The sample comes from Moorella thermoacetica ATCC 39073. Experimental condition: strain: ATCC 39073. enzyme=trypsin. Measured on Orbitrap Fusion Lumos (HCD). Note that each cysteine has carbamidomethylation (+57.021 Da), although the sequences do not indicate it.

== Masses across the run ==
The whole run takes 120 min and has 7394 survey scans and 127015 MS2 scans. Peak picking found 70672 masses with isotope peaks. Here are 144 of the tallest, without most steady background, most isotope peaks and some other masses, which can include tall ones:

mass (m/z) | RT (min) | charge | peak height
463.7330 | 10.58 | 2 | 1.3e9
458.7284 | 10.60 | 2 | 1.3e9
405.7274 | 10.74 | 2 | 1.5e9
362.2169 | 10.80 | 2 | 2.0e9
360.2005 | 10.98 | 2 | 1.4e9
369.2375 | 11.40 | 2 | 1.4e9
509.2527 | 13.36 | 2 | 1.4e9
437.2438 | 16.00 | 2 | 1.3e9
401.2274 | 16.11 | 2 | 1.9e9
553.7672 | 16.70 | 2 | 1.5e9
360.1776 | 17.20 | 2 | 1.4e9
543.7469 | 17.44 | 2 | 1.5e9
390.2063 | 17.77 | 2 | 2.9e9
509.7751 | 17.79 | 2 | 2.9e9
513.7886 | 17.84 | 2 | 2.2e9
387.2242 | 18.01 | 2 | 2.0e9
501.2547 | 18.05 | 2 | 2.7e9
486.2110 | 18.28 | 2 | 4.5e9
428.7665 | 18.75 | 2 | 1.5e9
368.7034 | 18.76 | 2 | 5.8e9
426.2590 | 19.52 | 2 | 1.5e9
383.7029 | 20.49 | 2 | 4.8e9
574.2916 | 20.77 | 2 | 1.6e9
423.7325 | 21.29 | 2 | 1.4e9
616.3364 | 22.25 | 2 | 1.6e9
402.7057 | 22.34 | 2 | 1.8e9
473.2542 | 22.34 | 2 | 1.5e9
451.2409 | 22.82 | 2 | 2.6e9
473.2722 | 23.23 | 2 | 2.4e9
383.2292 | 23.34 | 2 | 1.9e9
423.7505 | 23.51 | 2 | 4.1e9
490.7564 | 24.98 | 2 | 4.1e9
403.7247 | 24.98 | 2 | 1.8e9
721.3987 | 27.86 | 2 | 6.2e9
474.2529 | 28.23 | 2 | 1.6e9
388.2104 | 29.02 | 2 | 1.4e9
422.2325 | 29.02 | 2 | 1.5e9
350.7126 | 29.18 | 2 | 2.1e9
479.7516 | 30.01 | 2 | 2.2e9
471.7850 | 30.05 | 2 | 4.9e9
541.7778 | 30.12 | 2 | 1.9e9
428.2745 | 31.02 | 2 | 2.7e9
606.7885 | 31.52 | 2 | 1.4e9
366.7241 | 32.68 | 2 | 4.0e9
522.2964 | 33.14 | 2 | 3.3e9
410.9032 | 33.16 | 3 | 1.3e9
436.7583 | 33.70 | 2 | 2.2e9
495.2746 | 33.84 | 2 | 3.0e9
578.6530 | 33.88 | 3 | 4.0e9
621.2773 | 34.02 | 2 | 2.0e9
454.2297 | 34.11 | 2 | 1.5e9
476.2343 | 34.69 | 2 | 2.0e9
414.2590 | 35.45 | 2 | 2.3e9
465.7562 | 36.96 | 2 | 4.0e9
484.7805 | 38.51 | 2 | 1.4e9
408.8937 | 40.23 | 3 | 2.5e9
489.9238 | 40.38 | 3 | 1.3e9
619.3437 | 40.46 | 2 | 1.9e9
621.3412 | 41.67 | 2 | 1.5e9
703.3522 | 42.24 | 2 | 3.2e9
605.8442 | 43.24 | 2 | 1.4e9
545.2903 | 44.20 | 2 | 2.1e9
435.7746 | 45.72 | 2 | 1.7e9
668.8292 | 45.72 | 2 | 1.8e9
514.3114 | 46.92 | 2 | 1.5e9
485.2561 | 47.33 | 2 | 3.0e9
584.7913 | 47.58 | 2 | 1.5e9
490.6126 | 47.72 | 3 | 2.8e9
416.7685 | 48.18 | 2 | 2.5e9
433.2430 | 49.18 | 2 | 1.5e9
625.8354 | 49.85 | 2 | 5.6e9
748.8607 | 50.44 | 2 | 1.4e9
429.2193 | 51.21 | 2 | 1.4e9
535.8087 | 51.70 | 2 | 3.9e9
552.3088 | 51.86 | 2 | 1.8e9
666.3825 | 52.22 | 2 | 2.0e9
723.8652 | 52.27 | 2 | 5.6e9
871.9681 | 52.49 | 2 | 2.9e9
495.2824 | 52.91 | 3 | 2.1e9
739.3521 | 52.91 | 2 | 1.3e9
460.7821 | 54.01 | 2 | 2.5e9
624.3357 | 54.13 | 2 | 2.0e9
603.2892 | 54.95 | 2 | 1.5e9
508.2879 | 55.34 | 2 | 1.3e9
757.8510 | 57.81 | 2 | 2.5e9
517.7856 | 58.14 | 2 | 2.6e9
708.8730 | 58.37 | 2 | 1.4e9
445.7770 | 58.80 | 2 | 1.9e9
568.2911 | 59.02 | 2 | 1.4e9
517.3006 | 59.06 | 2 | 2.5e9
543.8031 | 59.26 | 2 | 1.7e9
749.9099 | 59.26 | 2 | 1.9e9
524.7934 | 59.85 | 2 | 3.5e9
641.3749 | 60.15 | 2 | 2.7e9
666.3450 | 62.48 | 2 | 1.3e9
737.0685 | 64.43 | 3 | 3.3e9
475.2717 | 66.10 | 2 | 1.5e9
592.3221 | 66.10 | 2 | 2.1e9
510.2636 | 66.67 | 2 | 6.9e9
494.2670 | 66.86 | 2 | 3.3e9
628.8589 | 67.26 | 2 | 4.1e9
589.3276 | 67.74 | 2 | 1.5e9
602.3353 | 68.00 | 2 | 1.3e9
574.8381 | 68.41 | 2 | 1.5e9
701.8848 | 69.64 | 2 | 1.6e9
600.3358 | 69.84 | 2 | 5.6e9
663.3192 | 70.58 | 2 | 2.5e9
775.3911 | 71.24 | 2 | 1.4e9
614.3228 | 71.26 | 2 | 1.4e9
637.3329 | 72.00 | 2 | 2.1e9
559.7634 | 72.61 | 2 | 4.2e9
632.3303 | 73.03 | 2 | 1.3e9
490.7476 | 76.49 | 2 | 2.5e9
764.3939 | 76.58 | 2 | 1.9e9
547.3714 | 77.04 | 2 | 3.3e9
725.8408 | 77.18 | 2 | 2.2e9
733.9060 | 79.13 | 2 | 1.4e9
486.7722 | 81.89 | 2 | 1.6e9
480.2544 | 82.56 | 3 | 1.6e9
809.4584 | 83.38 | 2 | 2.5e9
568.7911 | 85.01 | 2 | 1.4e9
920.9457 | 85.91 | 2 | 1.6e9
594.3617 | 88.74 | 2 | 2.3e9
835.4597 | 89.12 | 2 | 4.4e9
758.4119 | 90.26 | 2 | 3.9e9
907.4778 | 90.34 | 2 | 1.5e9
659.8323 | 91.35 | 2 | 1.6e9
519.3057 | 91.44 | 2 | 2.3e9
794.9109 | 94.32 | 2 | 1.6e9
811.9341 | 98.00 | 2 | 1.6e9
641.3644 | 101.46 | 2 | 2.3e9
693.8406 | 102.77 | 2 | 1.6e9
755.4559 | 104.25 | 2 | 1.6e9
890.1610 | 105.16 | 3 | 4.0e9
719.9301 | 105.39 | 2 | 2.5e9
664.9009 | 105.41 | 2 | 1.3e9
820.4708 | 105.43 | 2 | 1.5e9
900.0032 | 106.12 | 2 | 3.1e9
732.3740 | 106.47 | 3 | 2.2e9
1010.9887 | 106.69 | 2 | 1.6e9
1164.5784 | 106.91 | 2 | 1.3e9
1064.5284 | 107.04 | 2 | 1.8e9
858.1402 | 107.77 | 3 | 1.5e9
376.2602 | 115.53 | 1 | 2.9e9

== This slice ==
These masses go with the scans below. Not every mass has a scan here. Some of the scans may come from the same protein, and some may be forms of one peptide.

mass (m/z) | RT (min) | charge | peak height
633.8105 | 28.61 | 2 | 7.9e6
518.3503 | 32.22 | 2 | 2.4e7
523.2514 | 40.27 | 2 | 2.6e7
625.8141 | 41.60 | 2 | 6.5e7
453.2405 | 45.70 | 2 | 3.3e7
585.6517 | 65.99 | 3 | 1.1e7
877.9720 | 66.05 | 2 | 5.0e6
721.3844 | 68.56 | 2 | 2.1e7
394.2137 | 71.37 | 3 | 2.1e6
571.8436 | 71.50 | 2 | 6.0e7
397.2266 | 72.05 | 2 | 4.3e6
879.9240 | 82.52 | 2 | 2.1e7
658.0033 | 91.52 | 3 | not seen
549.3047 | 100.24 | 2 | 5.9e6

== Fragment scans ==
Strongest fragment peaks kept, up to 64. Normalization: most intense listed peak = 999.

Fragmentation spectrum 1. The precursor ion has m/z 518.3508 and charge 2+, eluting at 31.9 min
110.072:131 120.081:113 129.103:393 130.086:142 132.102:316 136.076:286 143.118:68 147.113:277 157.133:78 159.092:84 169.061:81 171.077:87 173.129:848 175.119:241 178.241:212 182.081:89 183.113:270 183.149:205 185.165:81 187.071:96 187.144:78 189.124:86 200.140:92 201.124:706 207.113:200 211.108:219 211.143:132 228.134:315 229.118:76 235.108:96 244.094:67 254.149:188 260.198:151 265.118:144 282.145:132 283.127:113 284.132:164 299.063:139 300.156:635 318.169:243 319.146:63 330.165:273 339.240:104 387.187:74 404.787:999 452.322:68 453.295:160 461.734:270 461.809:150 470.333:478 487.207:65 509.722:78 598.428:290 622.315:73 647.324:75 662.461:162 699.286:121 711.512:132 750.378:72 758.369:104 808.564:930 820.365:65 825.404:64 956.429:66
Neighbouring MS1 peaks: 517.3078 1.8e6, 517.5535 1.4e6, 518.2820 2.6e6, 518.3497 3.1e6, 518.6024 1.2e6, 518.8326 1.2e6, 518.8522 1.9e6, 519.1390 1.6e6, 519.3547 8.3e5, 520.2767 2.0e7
Candidates:
- LNPIKPILK	almost certain, 99%
What each peak is: 404.787 y7^2, 808.564 y7, 470.333 y4, 129.103 y1-H2O, 228.134 b2, 598.428 y5, 147.113 y1, 211.108 b2-NH3, 662.461 internal PIKPIL, 453.295 y8-NH3^2, 260.198 y2, 461.809 y8^2, 130.086 y1-NH3, 711.512 y6, 339.240 internal PIK, 200.140 a2, 452.322 y4-H2O

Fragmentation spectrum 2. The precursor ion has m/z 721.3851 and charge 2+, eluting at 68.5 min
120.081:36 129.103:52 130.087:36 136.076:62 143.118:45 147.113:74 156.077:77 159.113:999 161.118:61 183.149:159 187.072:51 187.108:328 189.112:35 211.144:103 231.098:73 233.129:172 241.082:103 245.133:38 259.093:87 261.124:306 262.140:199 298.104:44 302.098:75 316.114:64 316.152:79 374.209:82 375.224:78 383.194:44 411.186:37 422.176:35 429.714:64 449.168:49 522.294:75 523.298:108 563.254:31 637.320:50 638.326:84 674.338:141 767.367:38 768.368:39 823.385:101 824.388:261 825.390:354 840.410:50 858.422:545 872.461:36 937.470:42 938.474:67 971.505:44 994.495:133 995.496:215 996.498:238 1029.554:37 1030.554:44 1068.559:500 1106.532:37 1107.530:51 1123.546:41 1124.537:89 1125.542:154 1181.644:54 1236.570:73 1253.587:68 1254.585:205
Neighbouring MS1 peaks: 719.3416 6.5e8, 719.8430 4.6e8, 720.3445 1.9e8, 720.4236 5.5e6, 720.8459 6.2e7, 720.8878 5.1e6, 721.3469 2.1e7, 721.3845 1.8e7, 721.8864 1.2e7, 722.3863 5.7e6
Candidates:
- YPIPIPSPEEATK	almost certain, 99%
What each peak is: 858.422 y8, 1068.559 y10, 261.124 b2, 233.129 a2, 674.338 y6, 374.209 b3, 147.113 y1, 429.714 y8^2, 136.076 Y immonium, 1181.644 y11, 129.103 y1-H2O, 840.410 y8-H2O, 971.505 y9, 411.186 internal PSPE, 130.087 y1-NH3

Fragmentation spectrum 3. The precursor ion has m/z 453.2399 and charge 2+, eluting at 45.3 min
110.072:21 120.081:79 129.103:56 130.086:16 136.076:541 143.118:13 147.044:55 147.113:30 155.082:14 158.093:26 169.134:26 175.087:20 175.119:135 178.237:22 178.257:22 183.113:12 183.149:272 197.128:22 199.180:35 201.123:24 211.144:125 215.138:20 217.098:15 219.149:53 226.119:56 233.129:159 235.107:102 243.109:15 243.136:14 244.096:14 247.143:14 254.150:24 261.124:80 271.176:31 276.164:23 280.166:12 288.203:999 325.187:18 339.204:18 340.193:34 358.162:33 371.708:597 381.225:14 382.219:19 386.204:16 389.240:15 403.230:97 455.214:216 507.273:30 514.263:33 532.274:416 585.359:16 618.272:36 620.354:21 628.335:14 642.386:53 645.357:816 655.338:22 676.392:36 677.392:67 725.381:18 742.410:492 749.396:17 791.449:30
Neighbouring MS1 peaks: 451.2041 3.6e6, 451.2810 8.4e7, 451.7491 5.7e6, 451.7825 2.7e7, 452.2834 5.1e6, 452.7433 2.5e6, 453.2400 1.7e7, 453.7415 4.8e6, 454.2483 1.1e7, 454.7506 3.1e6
Candidates:
- YPLEDIR	almost certain, 99%
What each peak is: 288.203 y2, 645.357 y5, 371.708 y6^2, 136.076 Y immonium, 742.410 y6, 532.274 y4, 183.149 internal PL-CO, 455.214 internal PLED, 233.129 a2, 175.119 y1, 211.144 internal PL, 403.230 y3, 261.124 b2, 618.272 b5, 358.162 internal LED, 514.263 y4-H2O, 271.176 y2-NH3, 158.093 y1-NH3, 215.138 internal LE-CO, 725.381 y6-NH3, 386.204 y3-NH3, 243.136 internal LE, 628.335 y5-NH3

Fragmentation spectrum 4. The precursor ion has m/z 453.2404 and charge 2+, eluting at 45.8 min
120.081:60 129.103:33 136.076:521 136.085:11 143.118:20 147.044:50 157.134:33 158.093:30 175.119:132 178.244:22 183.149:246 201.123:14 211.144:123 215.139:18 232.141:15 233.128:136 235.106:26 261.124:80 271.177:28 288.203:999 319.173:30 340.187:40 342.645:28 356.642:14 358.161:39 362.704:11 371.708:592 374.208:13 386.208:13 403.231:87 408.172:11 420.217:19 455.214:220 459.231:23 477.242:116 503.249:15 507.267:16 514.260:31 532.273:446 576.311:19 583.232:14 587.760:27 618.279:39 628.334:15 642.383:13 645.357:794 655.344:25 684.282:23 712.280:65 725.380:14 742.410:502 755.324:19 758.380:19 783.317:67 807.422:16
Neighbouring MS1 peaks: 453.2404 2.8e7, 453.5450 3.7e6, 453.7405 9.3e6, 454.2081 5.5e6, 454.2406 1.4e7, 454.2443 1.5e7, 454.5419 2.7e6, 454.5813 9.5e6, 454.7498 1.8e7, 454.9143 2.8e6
The same precursor as scan 3 and at about the same time. Shared peaks include that scan's b5, y1, y2, y3, y4, y5, y6 and y6^2.
Candidates:
- YPLEDIR	almost certain, 99%
What each peak is: 288.203 y2, 645.357 y5, 371.708 y6^2, 136.076 Y immonium, 742.410 y6, 532.273 y4, 183.149 internal PL-CO, 455.214 internal PLED, 233.128 a2, 175.119 y1, 211.144 internal PL, 403.231 y3, 261.124 b2, 340.187 internal PLE, 358.161 internal LED, 618.279 b5, 514.260 y4-H2O, 158.093 y1-NH3, 271.177 y2-NH3, 503.249 b4, 628.334 y5-NH3, 725.380 y6-NH3, 374.208 b3, 362.704 y6-H2O^2

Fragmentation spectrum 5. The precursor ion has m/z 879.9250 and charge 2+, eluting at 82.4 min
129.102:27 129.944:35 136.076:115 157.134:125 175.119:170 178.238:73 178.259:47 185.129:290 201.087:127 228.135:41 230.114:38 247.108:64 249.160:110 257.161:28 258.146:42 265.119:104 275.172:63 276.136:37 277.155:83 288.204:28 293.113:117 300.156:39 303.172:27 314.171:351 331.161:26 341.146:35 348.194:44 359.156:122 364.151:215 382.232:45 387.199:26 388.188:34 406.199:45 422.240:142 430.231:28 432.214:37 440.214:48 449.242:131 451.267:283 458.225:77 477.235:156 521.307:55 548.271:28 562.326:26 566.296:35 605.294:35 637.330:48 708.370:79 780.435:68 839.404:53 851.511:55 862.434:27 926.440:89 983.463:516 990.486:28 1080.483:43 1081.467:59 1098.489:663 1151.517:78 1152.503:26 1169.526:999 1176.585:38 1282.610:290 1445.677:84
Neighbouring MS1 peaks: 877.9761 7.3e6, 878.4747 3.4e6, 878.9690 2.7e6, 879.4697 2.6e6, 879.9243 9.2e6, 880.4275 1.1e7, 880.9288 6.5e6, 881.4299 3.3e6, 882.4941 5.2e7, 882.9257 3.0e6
Candidates:
- IAEYIADGSMAADYIR	almost certain, 99%
What each peak is: 1169.526 y11, 1098.489 y10, 983.463 y9, 314.171 b3, 1282.610 y12, 185.129 b2, 451.267 y3, 364.151 internal AEY, 175.119 y1, 477.235 b4, 449.242 a4, 201.087 internal AE, 157.134 a2, 293.113 internal EY, 136.076 Y immonium, 249.160 internal YI-CO, 265.119 internal EY-CO, 926.440 y8, 1445.677 y13, 277.155 internal YI, 708.370 y6, 1151.517 y11-H2O, 1081.467 y10-NH3, 839.404 y7, 637.330 y5, 406.199 internal EYI, 348.194 internal YIA, 1080.483 y10-H2O, 300.156 internal IAD, 566.296 y4, 388.188 internal EYI-H2O, 288.204 y2, 1152.503 y11-NH3

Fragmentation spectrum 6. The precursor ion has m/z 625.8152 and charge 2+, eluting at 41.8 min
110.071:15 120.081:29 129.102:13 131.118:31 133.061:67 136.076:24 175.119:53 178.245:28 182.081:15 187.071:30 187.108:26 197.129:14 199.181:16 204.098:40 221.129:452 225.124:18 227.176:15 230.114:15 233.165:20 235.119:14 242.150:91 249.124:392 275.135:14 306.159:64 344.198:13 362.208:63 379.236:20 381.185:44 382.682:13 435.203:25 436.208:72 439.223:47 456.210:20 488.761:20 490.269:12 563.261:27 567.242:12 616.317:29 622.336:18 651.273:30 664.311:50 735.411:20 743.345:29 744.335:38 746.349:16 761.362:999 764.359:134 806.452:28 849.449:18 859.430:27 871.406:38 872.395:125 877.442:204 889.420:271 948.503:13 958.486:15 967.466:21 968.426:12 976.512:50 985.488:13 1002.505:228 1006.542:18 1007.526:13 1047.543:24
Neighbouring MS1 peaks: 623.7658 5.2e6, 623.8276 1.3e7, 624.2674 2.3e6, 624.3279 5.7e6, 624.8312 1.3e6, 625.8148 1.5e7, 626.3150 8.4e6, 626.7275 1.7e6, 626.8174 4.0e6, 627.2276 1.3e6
Candidates:
- TFIQPTQEMR	almost certain, 99%
What each peak is: 761.362 y6, 221.129 a2, 249.124 b2, 889.420 y7, 1002.505 y8, 872.395 y7-NH3, 242.150 internal IQ, 436.208 y7-H2O^2, 306.159 y2, 362.208 b3, 175.119 y1, 664.311 y5, 381.185 y6^2, 744.335 y6-NH3, 871.406 y7-H2O, 743.345 y6-H2O, 120.081 F immonium, 563.261 y4, 435.203 y3, 456.210 internal PTQE, 230.114 internal TQ, 344.198 b3-H2O, 490.269 b4

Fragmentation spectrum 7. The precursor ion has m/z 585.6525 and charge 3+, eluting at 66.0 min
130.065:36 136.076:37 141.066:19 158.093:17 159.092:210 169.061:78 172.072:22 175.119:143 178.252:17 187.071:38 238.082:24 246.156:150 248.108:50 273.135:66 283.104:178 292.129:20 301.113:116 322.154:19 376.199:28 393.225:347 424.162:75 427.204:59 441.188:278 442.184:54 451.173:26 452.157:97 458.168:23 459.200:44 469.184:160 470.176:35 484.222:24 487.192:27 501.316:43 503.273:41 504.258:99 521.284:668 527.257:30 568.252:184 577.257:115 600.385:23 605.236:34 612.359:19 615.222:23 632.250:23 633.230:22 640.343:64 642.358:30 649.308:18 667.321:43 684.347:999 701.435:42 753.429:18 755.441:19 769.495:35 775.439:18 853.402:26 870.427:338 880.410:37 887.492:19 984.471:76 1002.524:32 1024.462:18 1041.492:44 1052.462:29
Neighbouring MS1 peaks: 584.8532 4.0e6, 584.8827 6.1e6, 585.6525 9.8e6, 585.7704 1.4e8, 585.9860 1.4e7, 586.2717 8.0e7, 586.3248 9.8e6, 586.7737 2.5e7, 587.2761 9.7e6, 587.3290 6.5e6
Candidates:
- ARPDSILDGETVNLVR	highly likely, 90%
What each peak is: 175.119 y1, 640.343 b6, 501.316 y4, 701.435 y6, 1002.524 y9, 527.257 b5, 600.385 y5, 887.492 y8, 753.429 b7, 158.093 y1-NH3

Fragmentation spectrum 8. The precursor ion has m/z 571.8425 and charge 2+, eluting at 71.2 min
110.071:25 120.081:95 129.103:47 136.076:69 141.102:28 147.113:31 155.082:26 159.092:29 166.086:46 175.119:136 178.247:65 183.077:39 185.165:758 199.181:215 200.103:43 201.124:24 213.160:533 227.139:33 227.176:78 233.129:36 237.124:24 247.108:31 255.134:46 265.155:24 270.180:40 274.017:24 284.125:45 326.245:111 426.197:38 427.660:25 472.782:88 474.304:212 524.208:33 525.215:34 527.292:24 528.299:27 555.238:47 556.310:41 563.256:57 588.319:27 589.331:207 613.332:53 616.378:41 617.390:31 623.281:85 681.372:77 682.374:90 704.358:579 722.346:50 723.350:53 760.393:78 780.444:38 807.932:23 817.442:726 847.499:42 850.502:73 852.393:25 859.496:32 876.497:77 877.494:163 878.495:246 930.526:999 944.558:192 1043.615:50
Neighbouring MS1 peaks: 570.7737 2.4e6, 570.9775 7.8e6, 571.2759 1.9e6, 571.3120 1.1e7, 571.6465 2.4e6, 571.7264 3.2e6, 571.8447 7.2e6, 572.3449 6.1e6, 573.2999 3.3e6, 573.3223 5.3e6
Candidates:
- VIIIDDSLVR	almost certain, 99%
What each peak is: 930.526 y8, 185.165 a2, 817.442 y7, 704.358 y6, 213.160 b2, 199.181 internal II-CO, 474.304 y4, 589.331 y5, 175.119 y1, 326.245 b3, 227.176 internal II, 1043.615 y9, 201.124 internal SL
Likely co-fragmented peptide: HGEEAVVLPYTNIIR (3+, m/z 570.98): 524.208 b5, 616.378 y5, 623.281 b6, 722.346 b7, 876.497 y7

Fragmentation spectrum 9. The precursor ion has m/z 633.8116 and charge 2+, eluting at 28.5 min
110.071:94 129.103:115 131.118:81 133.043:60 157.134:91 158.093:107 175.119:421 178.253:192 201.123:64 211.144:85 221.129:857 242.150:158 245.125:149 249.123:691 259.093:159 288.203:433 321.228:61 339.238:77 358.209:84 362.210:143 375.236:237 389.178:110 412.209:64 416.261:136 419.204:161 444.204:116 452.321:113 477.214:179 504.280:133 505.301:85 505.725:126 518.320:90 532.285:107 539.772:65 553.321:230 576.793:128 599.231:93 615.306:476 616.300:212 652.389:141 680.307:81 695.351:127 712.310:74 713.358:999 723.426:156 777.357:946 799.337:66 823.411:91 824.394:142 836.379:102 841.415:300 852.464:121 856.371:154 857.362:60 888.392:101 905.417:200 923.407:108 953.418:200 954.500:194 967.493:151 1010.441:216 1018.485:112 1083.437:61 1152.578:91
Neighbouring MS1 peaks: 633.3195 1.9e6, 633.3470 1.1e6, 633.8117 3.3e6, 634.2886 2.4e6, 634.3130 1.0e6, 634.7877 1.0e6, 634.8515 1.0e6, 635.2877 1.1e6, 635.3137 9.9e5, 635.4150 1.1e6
Against scan 6, this peptide measures about 15.99 Da heavier. Shared peaks include that scan's b2, b3 and y1. Moved by the same mass, divided by the ion's charge: scan 6's y5 to 680.307, y6 to 777.357, y6^2 to 389.178, y7 to 905.417, y8 to 1018.485.
Candidates:
- TFIQPTQEM[Oxidation]R	almost certain, 99%
What each peak is: 713.358 y6-CH4SO, 777.357 y6, 221.129 a2, 249.123 b2, 175.119 y1, 841.415 y7-CH4SO, 905.417 y7, 954.500 y8-CH4SO, 362.210 b3, 444.204 y7-H2O^2, 1018.485 y8, 389.178 y6^2, 158.093 y1-NH3, 888.392 y7-NH3, 680.307 y5

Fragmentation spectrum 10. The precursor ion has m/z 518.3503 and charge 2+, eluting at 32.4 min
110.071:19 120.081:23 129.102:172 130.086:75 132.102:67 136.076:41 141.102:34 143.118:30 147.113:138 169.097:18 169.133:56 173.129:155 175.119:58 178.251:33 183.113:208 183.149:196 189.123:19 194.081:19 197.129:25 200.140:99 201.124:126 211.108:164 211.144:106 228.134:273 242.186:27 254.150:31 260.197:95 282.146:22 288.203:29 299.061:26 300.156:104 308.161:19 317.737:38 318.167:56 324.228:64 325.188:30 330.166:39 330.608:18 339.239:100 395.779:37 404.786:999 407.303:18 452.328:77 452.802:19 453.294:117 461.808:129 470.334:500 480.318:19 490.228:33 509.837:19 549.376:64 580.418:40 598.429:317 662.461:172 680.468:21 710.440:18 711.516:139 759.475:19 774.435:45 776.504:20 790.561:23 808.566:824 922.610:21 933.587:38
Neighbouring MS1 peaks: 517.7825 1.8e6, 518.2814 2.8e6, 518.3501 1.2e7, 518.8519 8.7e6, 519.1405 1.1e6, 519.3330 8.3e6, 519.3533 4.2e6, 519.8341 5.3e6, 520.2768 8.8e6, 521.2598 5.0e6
The same precursor as scan 1 and at about the same time. Shared peaks include that scan's y1, y2, y4, y5, y6, y7, y7^2 and y8^2.
Candidates:
- LNPIKPILK	almost certain, 99%
What each peak is: 404.786 y7^2, 808.566 y7, 470.334 y4, 598.429 y5, 228.134 b2, 183.149 internal PI-CO, 129.102 y1-H2O, 662.461 internal PIKPIL, 211.108 b2-NH3, 711.516 y6, 147.113 y1, 461.808 y8^2, 453.294 y8-NH3^2, 211.144 internal PI, 339.239 internal PIK, 200.140 a2, 260.197 y2, 130.086 y1-NH3, 549.376 internal PIKPI, 324.228 internal PIL, 325.188 b3, 242.186 y2-H2O, 922.610 y8, 776.504 b7, 759.475 b7-NH3, 509.837 precursor-NH3^2, 308.161 b3-NH3

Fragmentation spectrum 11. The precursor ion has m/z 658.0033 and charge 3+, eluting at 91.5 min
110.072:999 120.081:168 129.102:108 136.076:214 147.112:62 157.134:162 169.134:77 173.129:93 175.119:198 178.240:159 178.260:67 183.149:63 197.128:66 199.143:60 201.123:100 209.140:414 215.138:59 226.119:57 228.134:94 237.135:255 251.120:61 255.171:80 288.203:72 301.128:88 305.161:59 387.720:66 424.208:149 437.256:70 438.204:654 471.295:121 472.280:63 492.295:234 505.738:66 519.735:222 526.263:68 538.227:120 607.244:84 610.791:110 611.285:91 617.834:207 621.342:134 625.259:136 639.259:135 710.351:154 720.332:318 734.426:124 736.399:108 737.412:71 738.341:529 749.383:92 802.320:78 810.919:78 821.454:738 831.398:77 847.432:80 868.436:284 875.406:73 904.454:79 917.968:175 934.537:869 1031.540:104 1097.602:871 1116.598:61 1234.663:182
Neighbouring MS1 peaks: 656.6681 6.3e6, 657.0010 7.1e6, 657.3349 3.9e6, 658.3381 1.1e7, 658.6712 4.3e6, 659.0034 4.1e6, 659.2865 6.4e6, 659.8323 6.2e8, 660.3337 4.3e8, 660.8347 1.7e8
Candidates:
- HVDADSLHYLSLEGLFR	almost certain, 99%
What each peak is: 110.072 H immonium, 1097.602 y9, 934.537 y8, 821.454 y7, 438.204 b8^2, 738.341 b7, 209.140 a2, 720.332 b7-H2O, 868.436 y15^2, 237.135 b2, 492.295 y4, 519.735 b9^2, 136.076 Y immonium, 617.834 y10^2, 175.119 y1, 1234.663 y10, 917.968 y16^2, 120.081 F immonium, 710.351 a7, 625.259 b6, 621.342 y5, 734.426 y6, 538.227 b5, 610.791 b11-H2O^2, 201.123 internal SL, 173.129 internal SL-CO, 301.128 internal HY, 607.244 b6-H2O, 810.919 y14^2, 875.406 b8, 305.161 y2-NH3

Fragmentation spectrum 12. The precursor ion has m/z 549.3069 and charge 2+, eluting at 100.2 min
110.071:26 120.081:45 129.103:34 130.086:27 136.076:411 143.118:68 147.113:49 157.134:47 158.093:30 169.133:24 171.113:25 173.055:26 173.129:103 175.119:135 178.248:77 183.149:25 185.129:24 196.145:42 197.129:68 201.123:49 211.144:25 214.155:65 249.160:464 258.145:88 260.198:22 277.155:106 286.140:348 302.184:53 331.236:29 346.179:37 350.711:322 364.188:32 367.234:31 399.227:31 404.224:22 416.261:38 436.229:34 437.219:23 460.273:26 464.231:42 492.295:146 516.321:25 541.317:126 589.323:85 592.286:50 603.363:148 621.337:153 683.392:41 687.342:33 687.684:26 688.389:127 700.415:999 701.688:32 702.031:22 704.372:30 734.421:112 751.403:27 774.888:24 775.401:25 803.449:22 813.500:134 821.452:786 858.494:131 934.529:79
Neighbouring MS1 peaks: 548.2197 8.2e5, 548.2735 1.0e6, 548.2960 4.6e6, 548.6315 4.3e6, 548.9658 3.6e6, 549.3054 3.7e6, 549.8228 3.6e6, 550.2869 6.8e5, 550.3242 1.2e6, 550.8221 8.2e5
Relative to scan 11, this peptide measures about 874.39 Da lighter. The peaks in common include scan 11's y1, y4, y5, y6, y7 and y8.
Candidates:
- YLSLEGLFR	almost certain, 99%
What each peak is: 821.452 y7, 249.160 a2, 136.076 Y immonium, 621.337 y5, 492.295 y4, 175.119 y1, 734.421 y6, 277.155 b2, 934.529 y8, 120.081 F immonium, 346.179 b3-H2O, 364.188 b3, 158.093 y1-NH3, 803.449 y7-H2O

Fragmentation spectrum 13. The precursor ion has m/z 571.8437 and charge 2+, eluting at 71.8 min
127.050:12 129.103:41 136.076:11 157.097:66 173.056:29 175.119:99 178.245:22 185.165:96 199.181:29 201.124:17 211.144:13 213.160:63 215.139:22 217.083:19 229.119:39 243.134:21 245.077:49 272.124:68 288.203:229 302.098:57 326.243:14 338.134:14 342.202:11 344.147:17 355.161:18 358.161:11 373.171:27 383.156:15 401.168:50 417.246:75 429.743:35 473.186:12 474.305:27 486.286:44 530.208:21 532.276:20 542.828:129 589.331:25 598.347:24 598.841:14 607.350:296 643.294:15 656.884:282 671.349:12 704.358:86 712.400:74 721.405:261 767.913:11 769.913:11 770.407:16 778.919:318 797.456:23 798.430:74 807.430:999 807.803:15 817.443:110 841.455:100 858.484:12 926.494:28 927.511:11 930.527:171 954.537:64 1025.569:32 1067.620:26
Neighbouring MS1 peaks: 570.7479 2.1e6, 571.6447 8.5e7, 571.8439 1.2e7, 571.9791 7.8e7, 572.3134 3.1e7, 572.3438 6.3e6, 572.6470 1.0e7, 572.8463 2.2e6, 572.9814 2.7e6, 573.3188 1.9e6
The same precursor as scan 8. Recurring here: that scan's b2, b3, y1, y4, y5, y6, y7 and y8.
Candidates:
- VIIIDDSLVR	highly likely, 90%
What each peak is: 930.527 y8, 817.443 y7, 175.119 y1, 185.165 a2, 704.358 y6, 213.160 b2, 474.305 y4, 589.331 y5, 326.243 b3
Likely co-fragmented peptide: VGDEVEIIGLRDEIR (3+, m/z 571.64): 157.097 b2, 272.124 b3, 288.203 y2, 401.168 b4, 417.246 y3, 532.276 y4, 858.484 y7

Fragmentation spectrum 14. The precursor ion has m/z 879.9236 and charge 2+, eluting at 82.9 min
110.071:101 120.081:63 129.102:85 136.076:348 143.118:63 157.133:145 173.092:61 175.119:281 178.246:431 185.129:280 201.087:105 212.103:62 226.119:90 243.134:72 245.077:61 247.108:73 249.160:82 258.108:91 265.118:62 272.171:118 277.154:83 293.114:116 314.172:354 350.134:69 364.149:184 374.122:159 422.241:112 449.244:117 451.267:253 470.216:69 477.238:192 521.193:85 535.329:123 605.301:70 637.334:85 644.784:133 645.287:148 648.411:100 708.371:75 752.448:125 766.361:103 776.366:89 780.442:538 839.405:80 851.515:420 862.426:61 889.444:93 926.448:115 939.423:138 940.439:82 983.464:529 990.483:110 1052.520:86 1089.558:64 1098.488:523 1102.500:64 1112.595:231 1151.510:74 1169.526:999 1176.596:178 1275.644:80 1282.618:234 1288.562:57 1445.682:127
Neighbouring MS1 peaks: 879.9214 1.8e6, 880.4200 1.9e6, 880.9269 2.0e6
The same precursor as scan 5. The peaks in common include scan 5's y6, y7, y8, y9, y10, y11, y12 and y13.
Candidates:
- IAEYIADGSMAADYIR	almost certain, 99%
What each peak is: 1169.526 y11, 983.464 y9, 1098.488 y10, 314.172 b3, 136.076 Y immonium, 175.119 y1, 185.129 b2, 451.267 y3, 1282.618 y12, 477.238 b4, 364.149 internal AEY, 157.133 a2, 1445.682 y13, 449.244 a4, 293.114 internal EY, 926.448 y8, 201.087 internal AE, 258.108 internal AAD, 637.334 y5, 277.154 internal YI, 249.160 internal YI-CO, 839.405 y7, 708.371 y6, 1151.510 y11-H2O, 350.134 internal ADY, 265.118 internal EY-CO, 173.092 internal AE-CO

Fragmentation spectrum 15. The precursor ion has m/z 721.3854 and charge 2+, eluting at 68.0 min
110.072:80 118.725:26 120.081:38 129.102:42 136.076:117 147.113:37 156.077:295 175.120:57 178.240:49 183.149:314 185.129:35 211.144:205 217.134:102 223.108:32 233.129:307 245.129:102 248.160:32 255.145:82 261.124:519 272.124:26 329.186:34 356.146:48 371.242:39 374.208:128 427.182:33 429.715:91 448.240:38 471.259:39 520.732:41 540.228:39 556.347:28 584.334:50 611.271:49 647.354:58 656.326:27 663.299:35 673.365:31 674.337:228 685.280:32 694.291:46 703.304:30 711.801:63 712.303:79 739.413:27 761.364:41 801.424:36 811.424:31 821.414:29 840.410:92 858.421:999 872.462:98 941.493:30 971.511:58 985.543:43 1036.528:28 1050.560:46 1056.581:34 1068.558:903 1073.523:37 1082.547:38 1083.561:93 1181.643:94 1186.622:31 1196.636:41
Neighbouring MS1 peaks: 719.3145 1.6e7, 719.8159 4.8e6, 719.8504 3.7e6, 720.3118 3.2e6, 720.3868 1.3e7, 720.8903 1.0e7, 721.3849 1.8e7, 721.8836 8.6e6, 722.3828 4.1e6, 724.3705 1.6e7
The same precursor as scan 2 and at about the same time. The peaks in common include scan 2's b3, y1, y6, y8, y8^2, y9, y10 and y11.
Candidates:
- YPIPIPSPEEATK	almost certain, 99%
What each peak is: 858.421 y8, 1068.558 y10, 261.124 b2, 183.149 internal PI-CO, 233.129 a2, 674.337 y6, 211.144 internal PI, 374.208 b3, 136.076 Y immonium, 1181.643 y11, 840.410 y8-H2O, 429.715 y8^2, 971.511 y9, 611.271 internal PSPEEA, 356.146 internal PEE, 129.102 y1-H2O, 761.364 y7, 540.228 internal PSPEE, 471.259 b4, 448.240 y4, 147.113 y1, 427.182 internal PEEA, 248.160 y2, 656.326 y6-H2O

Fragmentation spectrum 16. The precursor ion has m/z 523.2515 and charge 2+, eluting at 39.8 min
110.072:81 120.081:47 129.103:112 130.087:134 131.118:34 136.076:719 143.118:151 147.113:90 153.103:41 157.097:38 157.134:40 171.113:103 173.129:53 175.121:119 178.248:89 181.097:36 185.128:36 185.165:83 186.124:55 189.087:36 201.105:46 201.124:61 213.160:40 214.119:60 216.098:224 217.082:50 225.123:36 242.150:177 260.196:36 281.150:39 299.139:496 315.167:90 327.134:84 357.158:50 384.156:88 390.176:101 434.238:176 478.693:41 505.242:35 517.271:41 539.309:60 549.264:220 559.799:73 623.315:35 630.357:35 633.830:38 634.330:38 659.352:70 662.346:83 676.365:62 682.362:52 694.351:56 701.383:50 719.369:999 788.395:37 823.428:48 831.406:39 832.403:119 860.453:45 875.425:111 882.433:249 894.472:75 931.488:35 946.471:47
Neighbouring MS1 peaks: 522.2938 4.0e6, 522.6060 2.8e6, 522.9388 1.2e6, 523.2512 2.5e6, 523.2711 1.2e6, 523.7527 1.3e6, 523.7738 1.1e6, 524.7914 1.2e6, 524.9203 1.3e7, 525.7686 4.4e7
Candidates:
- YYGIDTSAR	almost certain, 99%
What each peak is: 719.369 y7, 136.076 Y immonium, 299.139 a2, 882.433 y8, 549.264 y5, 434.238 y4, 143.118 internal GI-CO, 175.121 y1, 171.113 internal GI, 384.156 b3, 327.134 b2, 662.346 y6, 217.082 internal DT, 189.087 internal TS

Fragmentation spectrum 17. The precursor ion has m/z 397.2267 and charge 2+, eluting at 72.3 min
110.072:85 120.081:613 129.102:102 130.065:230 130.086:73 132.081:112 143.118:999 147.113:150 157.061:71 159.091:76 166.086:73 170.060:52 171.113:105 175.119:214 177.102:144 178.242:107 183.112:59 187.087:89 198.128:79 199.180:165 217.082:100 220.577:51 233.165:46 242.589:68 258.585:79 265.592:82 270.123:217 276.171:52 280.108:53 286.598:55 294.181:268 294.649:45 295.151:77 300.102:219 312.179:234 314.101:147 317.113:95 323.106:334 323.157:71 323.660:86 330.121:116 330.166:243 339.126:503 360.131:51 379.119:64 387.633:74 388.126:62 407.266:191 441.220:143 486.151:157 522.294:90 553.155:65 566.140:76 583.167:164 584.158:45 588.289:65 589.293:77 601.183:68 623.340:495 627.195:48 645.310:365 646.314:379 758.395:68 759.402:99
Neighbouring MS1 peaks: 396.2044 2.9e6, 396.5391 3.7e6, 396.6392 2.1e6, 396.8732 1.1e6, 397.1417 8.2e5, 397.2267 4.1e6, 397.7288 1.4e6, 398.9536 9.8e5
Candidates:
- GITDLFK	almost certain, 99%
What each peak is: 143.118 a2, 120.081 F immonium, 623.340 y5, 294.181 y2, 330.166 internal ITD, 407.266 y3, 147.113 y1, 171.113 b2, 129.102 y1-H2O, 522.294 y4, 130.086 y1-NH3, 276.171 y2-H2O
Likely co-fragmented peptide: EWLLGFEHR (3+, m/z 396.21): 175.119 y1, 312.179 y2, 441.220 y3, 588.289 y4, 645.310 y5, 758.395 y6

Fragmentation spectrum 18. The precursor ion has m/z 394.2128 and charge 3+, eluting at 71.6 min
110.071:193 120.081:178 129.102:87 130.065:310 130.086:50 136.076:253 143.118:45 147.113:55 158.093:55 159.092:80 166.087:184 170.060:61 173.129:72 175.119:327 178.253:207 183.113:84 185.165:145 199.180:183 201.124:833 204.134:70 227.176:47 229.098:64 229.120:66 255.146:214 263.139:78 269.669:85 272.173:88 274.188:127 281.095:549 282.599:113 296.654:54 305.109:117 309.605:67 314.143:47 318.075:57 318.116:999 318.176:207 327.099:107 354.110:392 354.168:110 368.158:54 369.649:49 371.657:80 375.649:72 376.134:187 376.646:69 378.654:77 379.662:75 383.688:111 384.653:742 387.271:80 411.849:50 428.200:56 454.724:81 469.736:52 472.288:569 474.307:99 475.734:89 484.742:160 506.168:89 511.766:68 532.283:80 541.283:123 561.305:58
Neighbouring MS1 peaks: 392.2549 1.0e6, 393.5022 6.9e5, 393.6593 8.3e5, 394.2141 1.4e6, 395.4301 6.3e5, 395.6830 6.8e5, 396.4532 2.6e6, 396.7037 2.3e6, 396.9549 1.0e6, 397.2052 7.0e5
Candidates:
- VIIIDDSLVR plus a calcium ion in place of two protons (+37.947 Da), site not determined	about even, 40%
What each peak is: 175.119 y1, 484.742 y8^2, 185.165 a2, 274.188 y2, 541.283 y9^2, 474.307 y4, 475.734 y8-H2O^2, 371.657 y6^2, 387.271 y3, 532.283 y9-H2O^2, 428.200 y7^2, 158.093 y1-NH3, 314.143 y5^2

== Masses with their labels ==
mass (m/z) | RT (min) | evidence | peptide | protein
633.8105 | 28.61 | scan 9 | TFIQPTQEM[Oxidation]R | purF
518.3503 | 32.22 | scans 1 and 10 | LNPIKPILK | purF
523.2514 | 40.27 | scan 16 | YYGIDTSAR | purF
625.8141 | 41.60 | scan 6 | TFIQPTQEMR | purF
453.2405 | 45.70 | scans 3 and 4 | YPLEDIR | purF
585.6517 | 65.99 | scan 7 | ARPDSILDGETVNLVR | purF
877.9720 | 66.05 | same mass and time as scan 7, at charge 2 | ARPDSILDGETVNLVR | purF
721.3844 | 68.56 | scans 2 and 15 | YPIPIPSPEEATK | purF
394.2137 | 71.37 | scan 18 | VIIIDDSLVR + a calcium ion in place of two protons (+37.947 Da) (site open) (only a guess) | purF, if the peptide is right
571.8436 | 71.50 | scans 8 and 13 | VIIIDDSLVR | purF
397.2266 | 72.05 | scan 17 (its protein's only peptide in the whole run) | GITDLFK | Uncharacterized protein (Q2RJ57) (rests on one peptide)
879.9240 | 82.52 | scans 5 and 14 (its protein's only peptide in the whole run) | IAEYIADGSMAADYIR | NADH-dependent phenylglyoxylate dehydrogenase subunit alpha (A0AAC9HJC1) (rests on one peptide)
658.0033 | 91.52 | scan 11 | HVDADSLHYLSLEGLFR | purF
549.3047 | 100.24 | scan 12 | YLSLEGLFR | purF

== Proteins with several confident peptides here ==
- Scans 1, 2, 3, 4, 6, 7, 8, 9, 10, 11, 12, 13, 15 and 16: 9 peptides of Amidophosphoribosyltransferase (purF, Q2RGU6). These scans cover residues 251-266, 319-328, 336-344, 348-357, 390-398, 406-412, 414-430 and 448-460 of its 465 residues. Scan 18 may belong here too.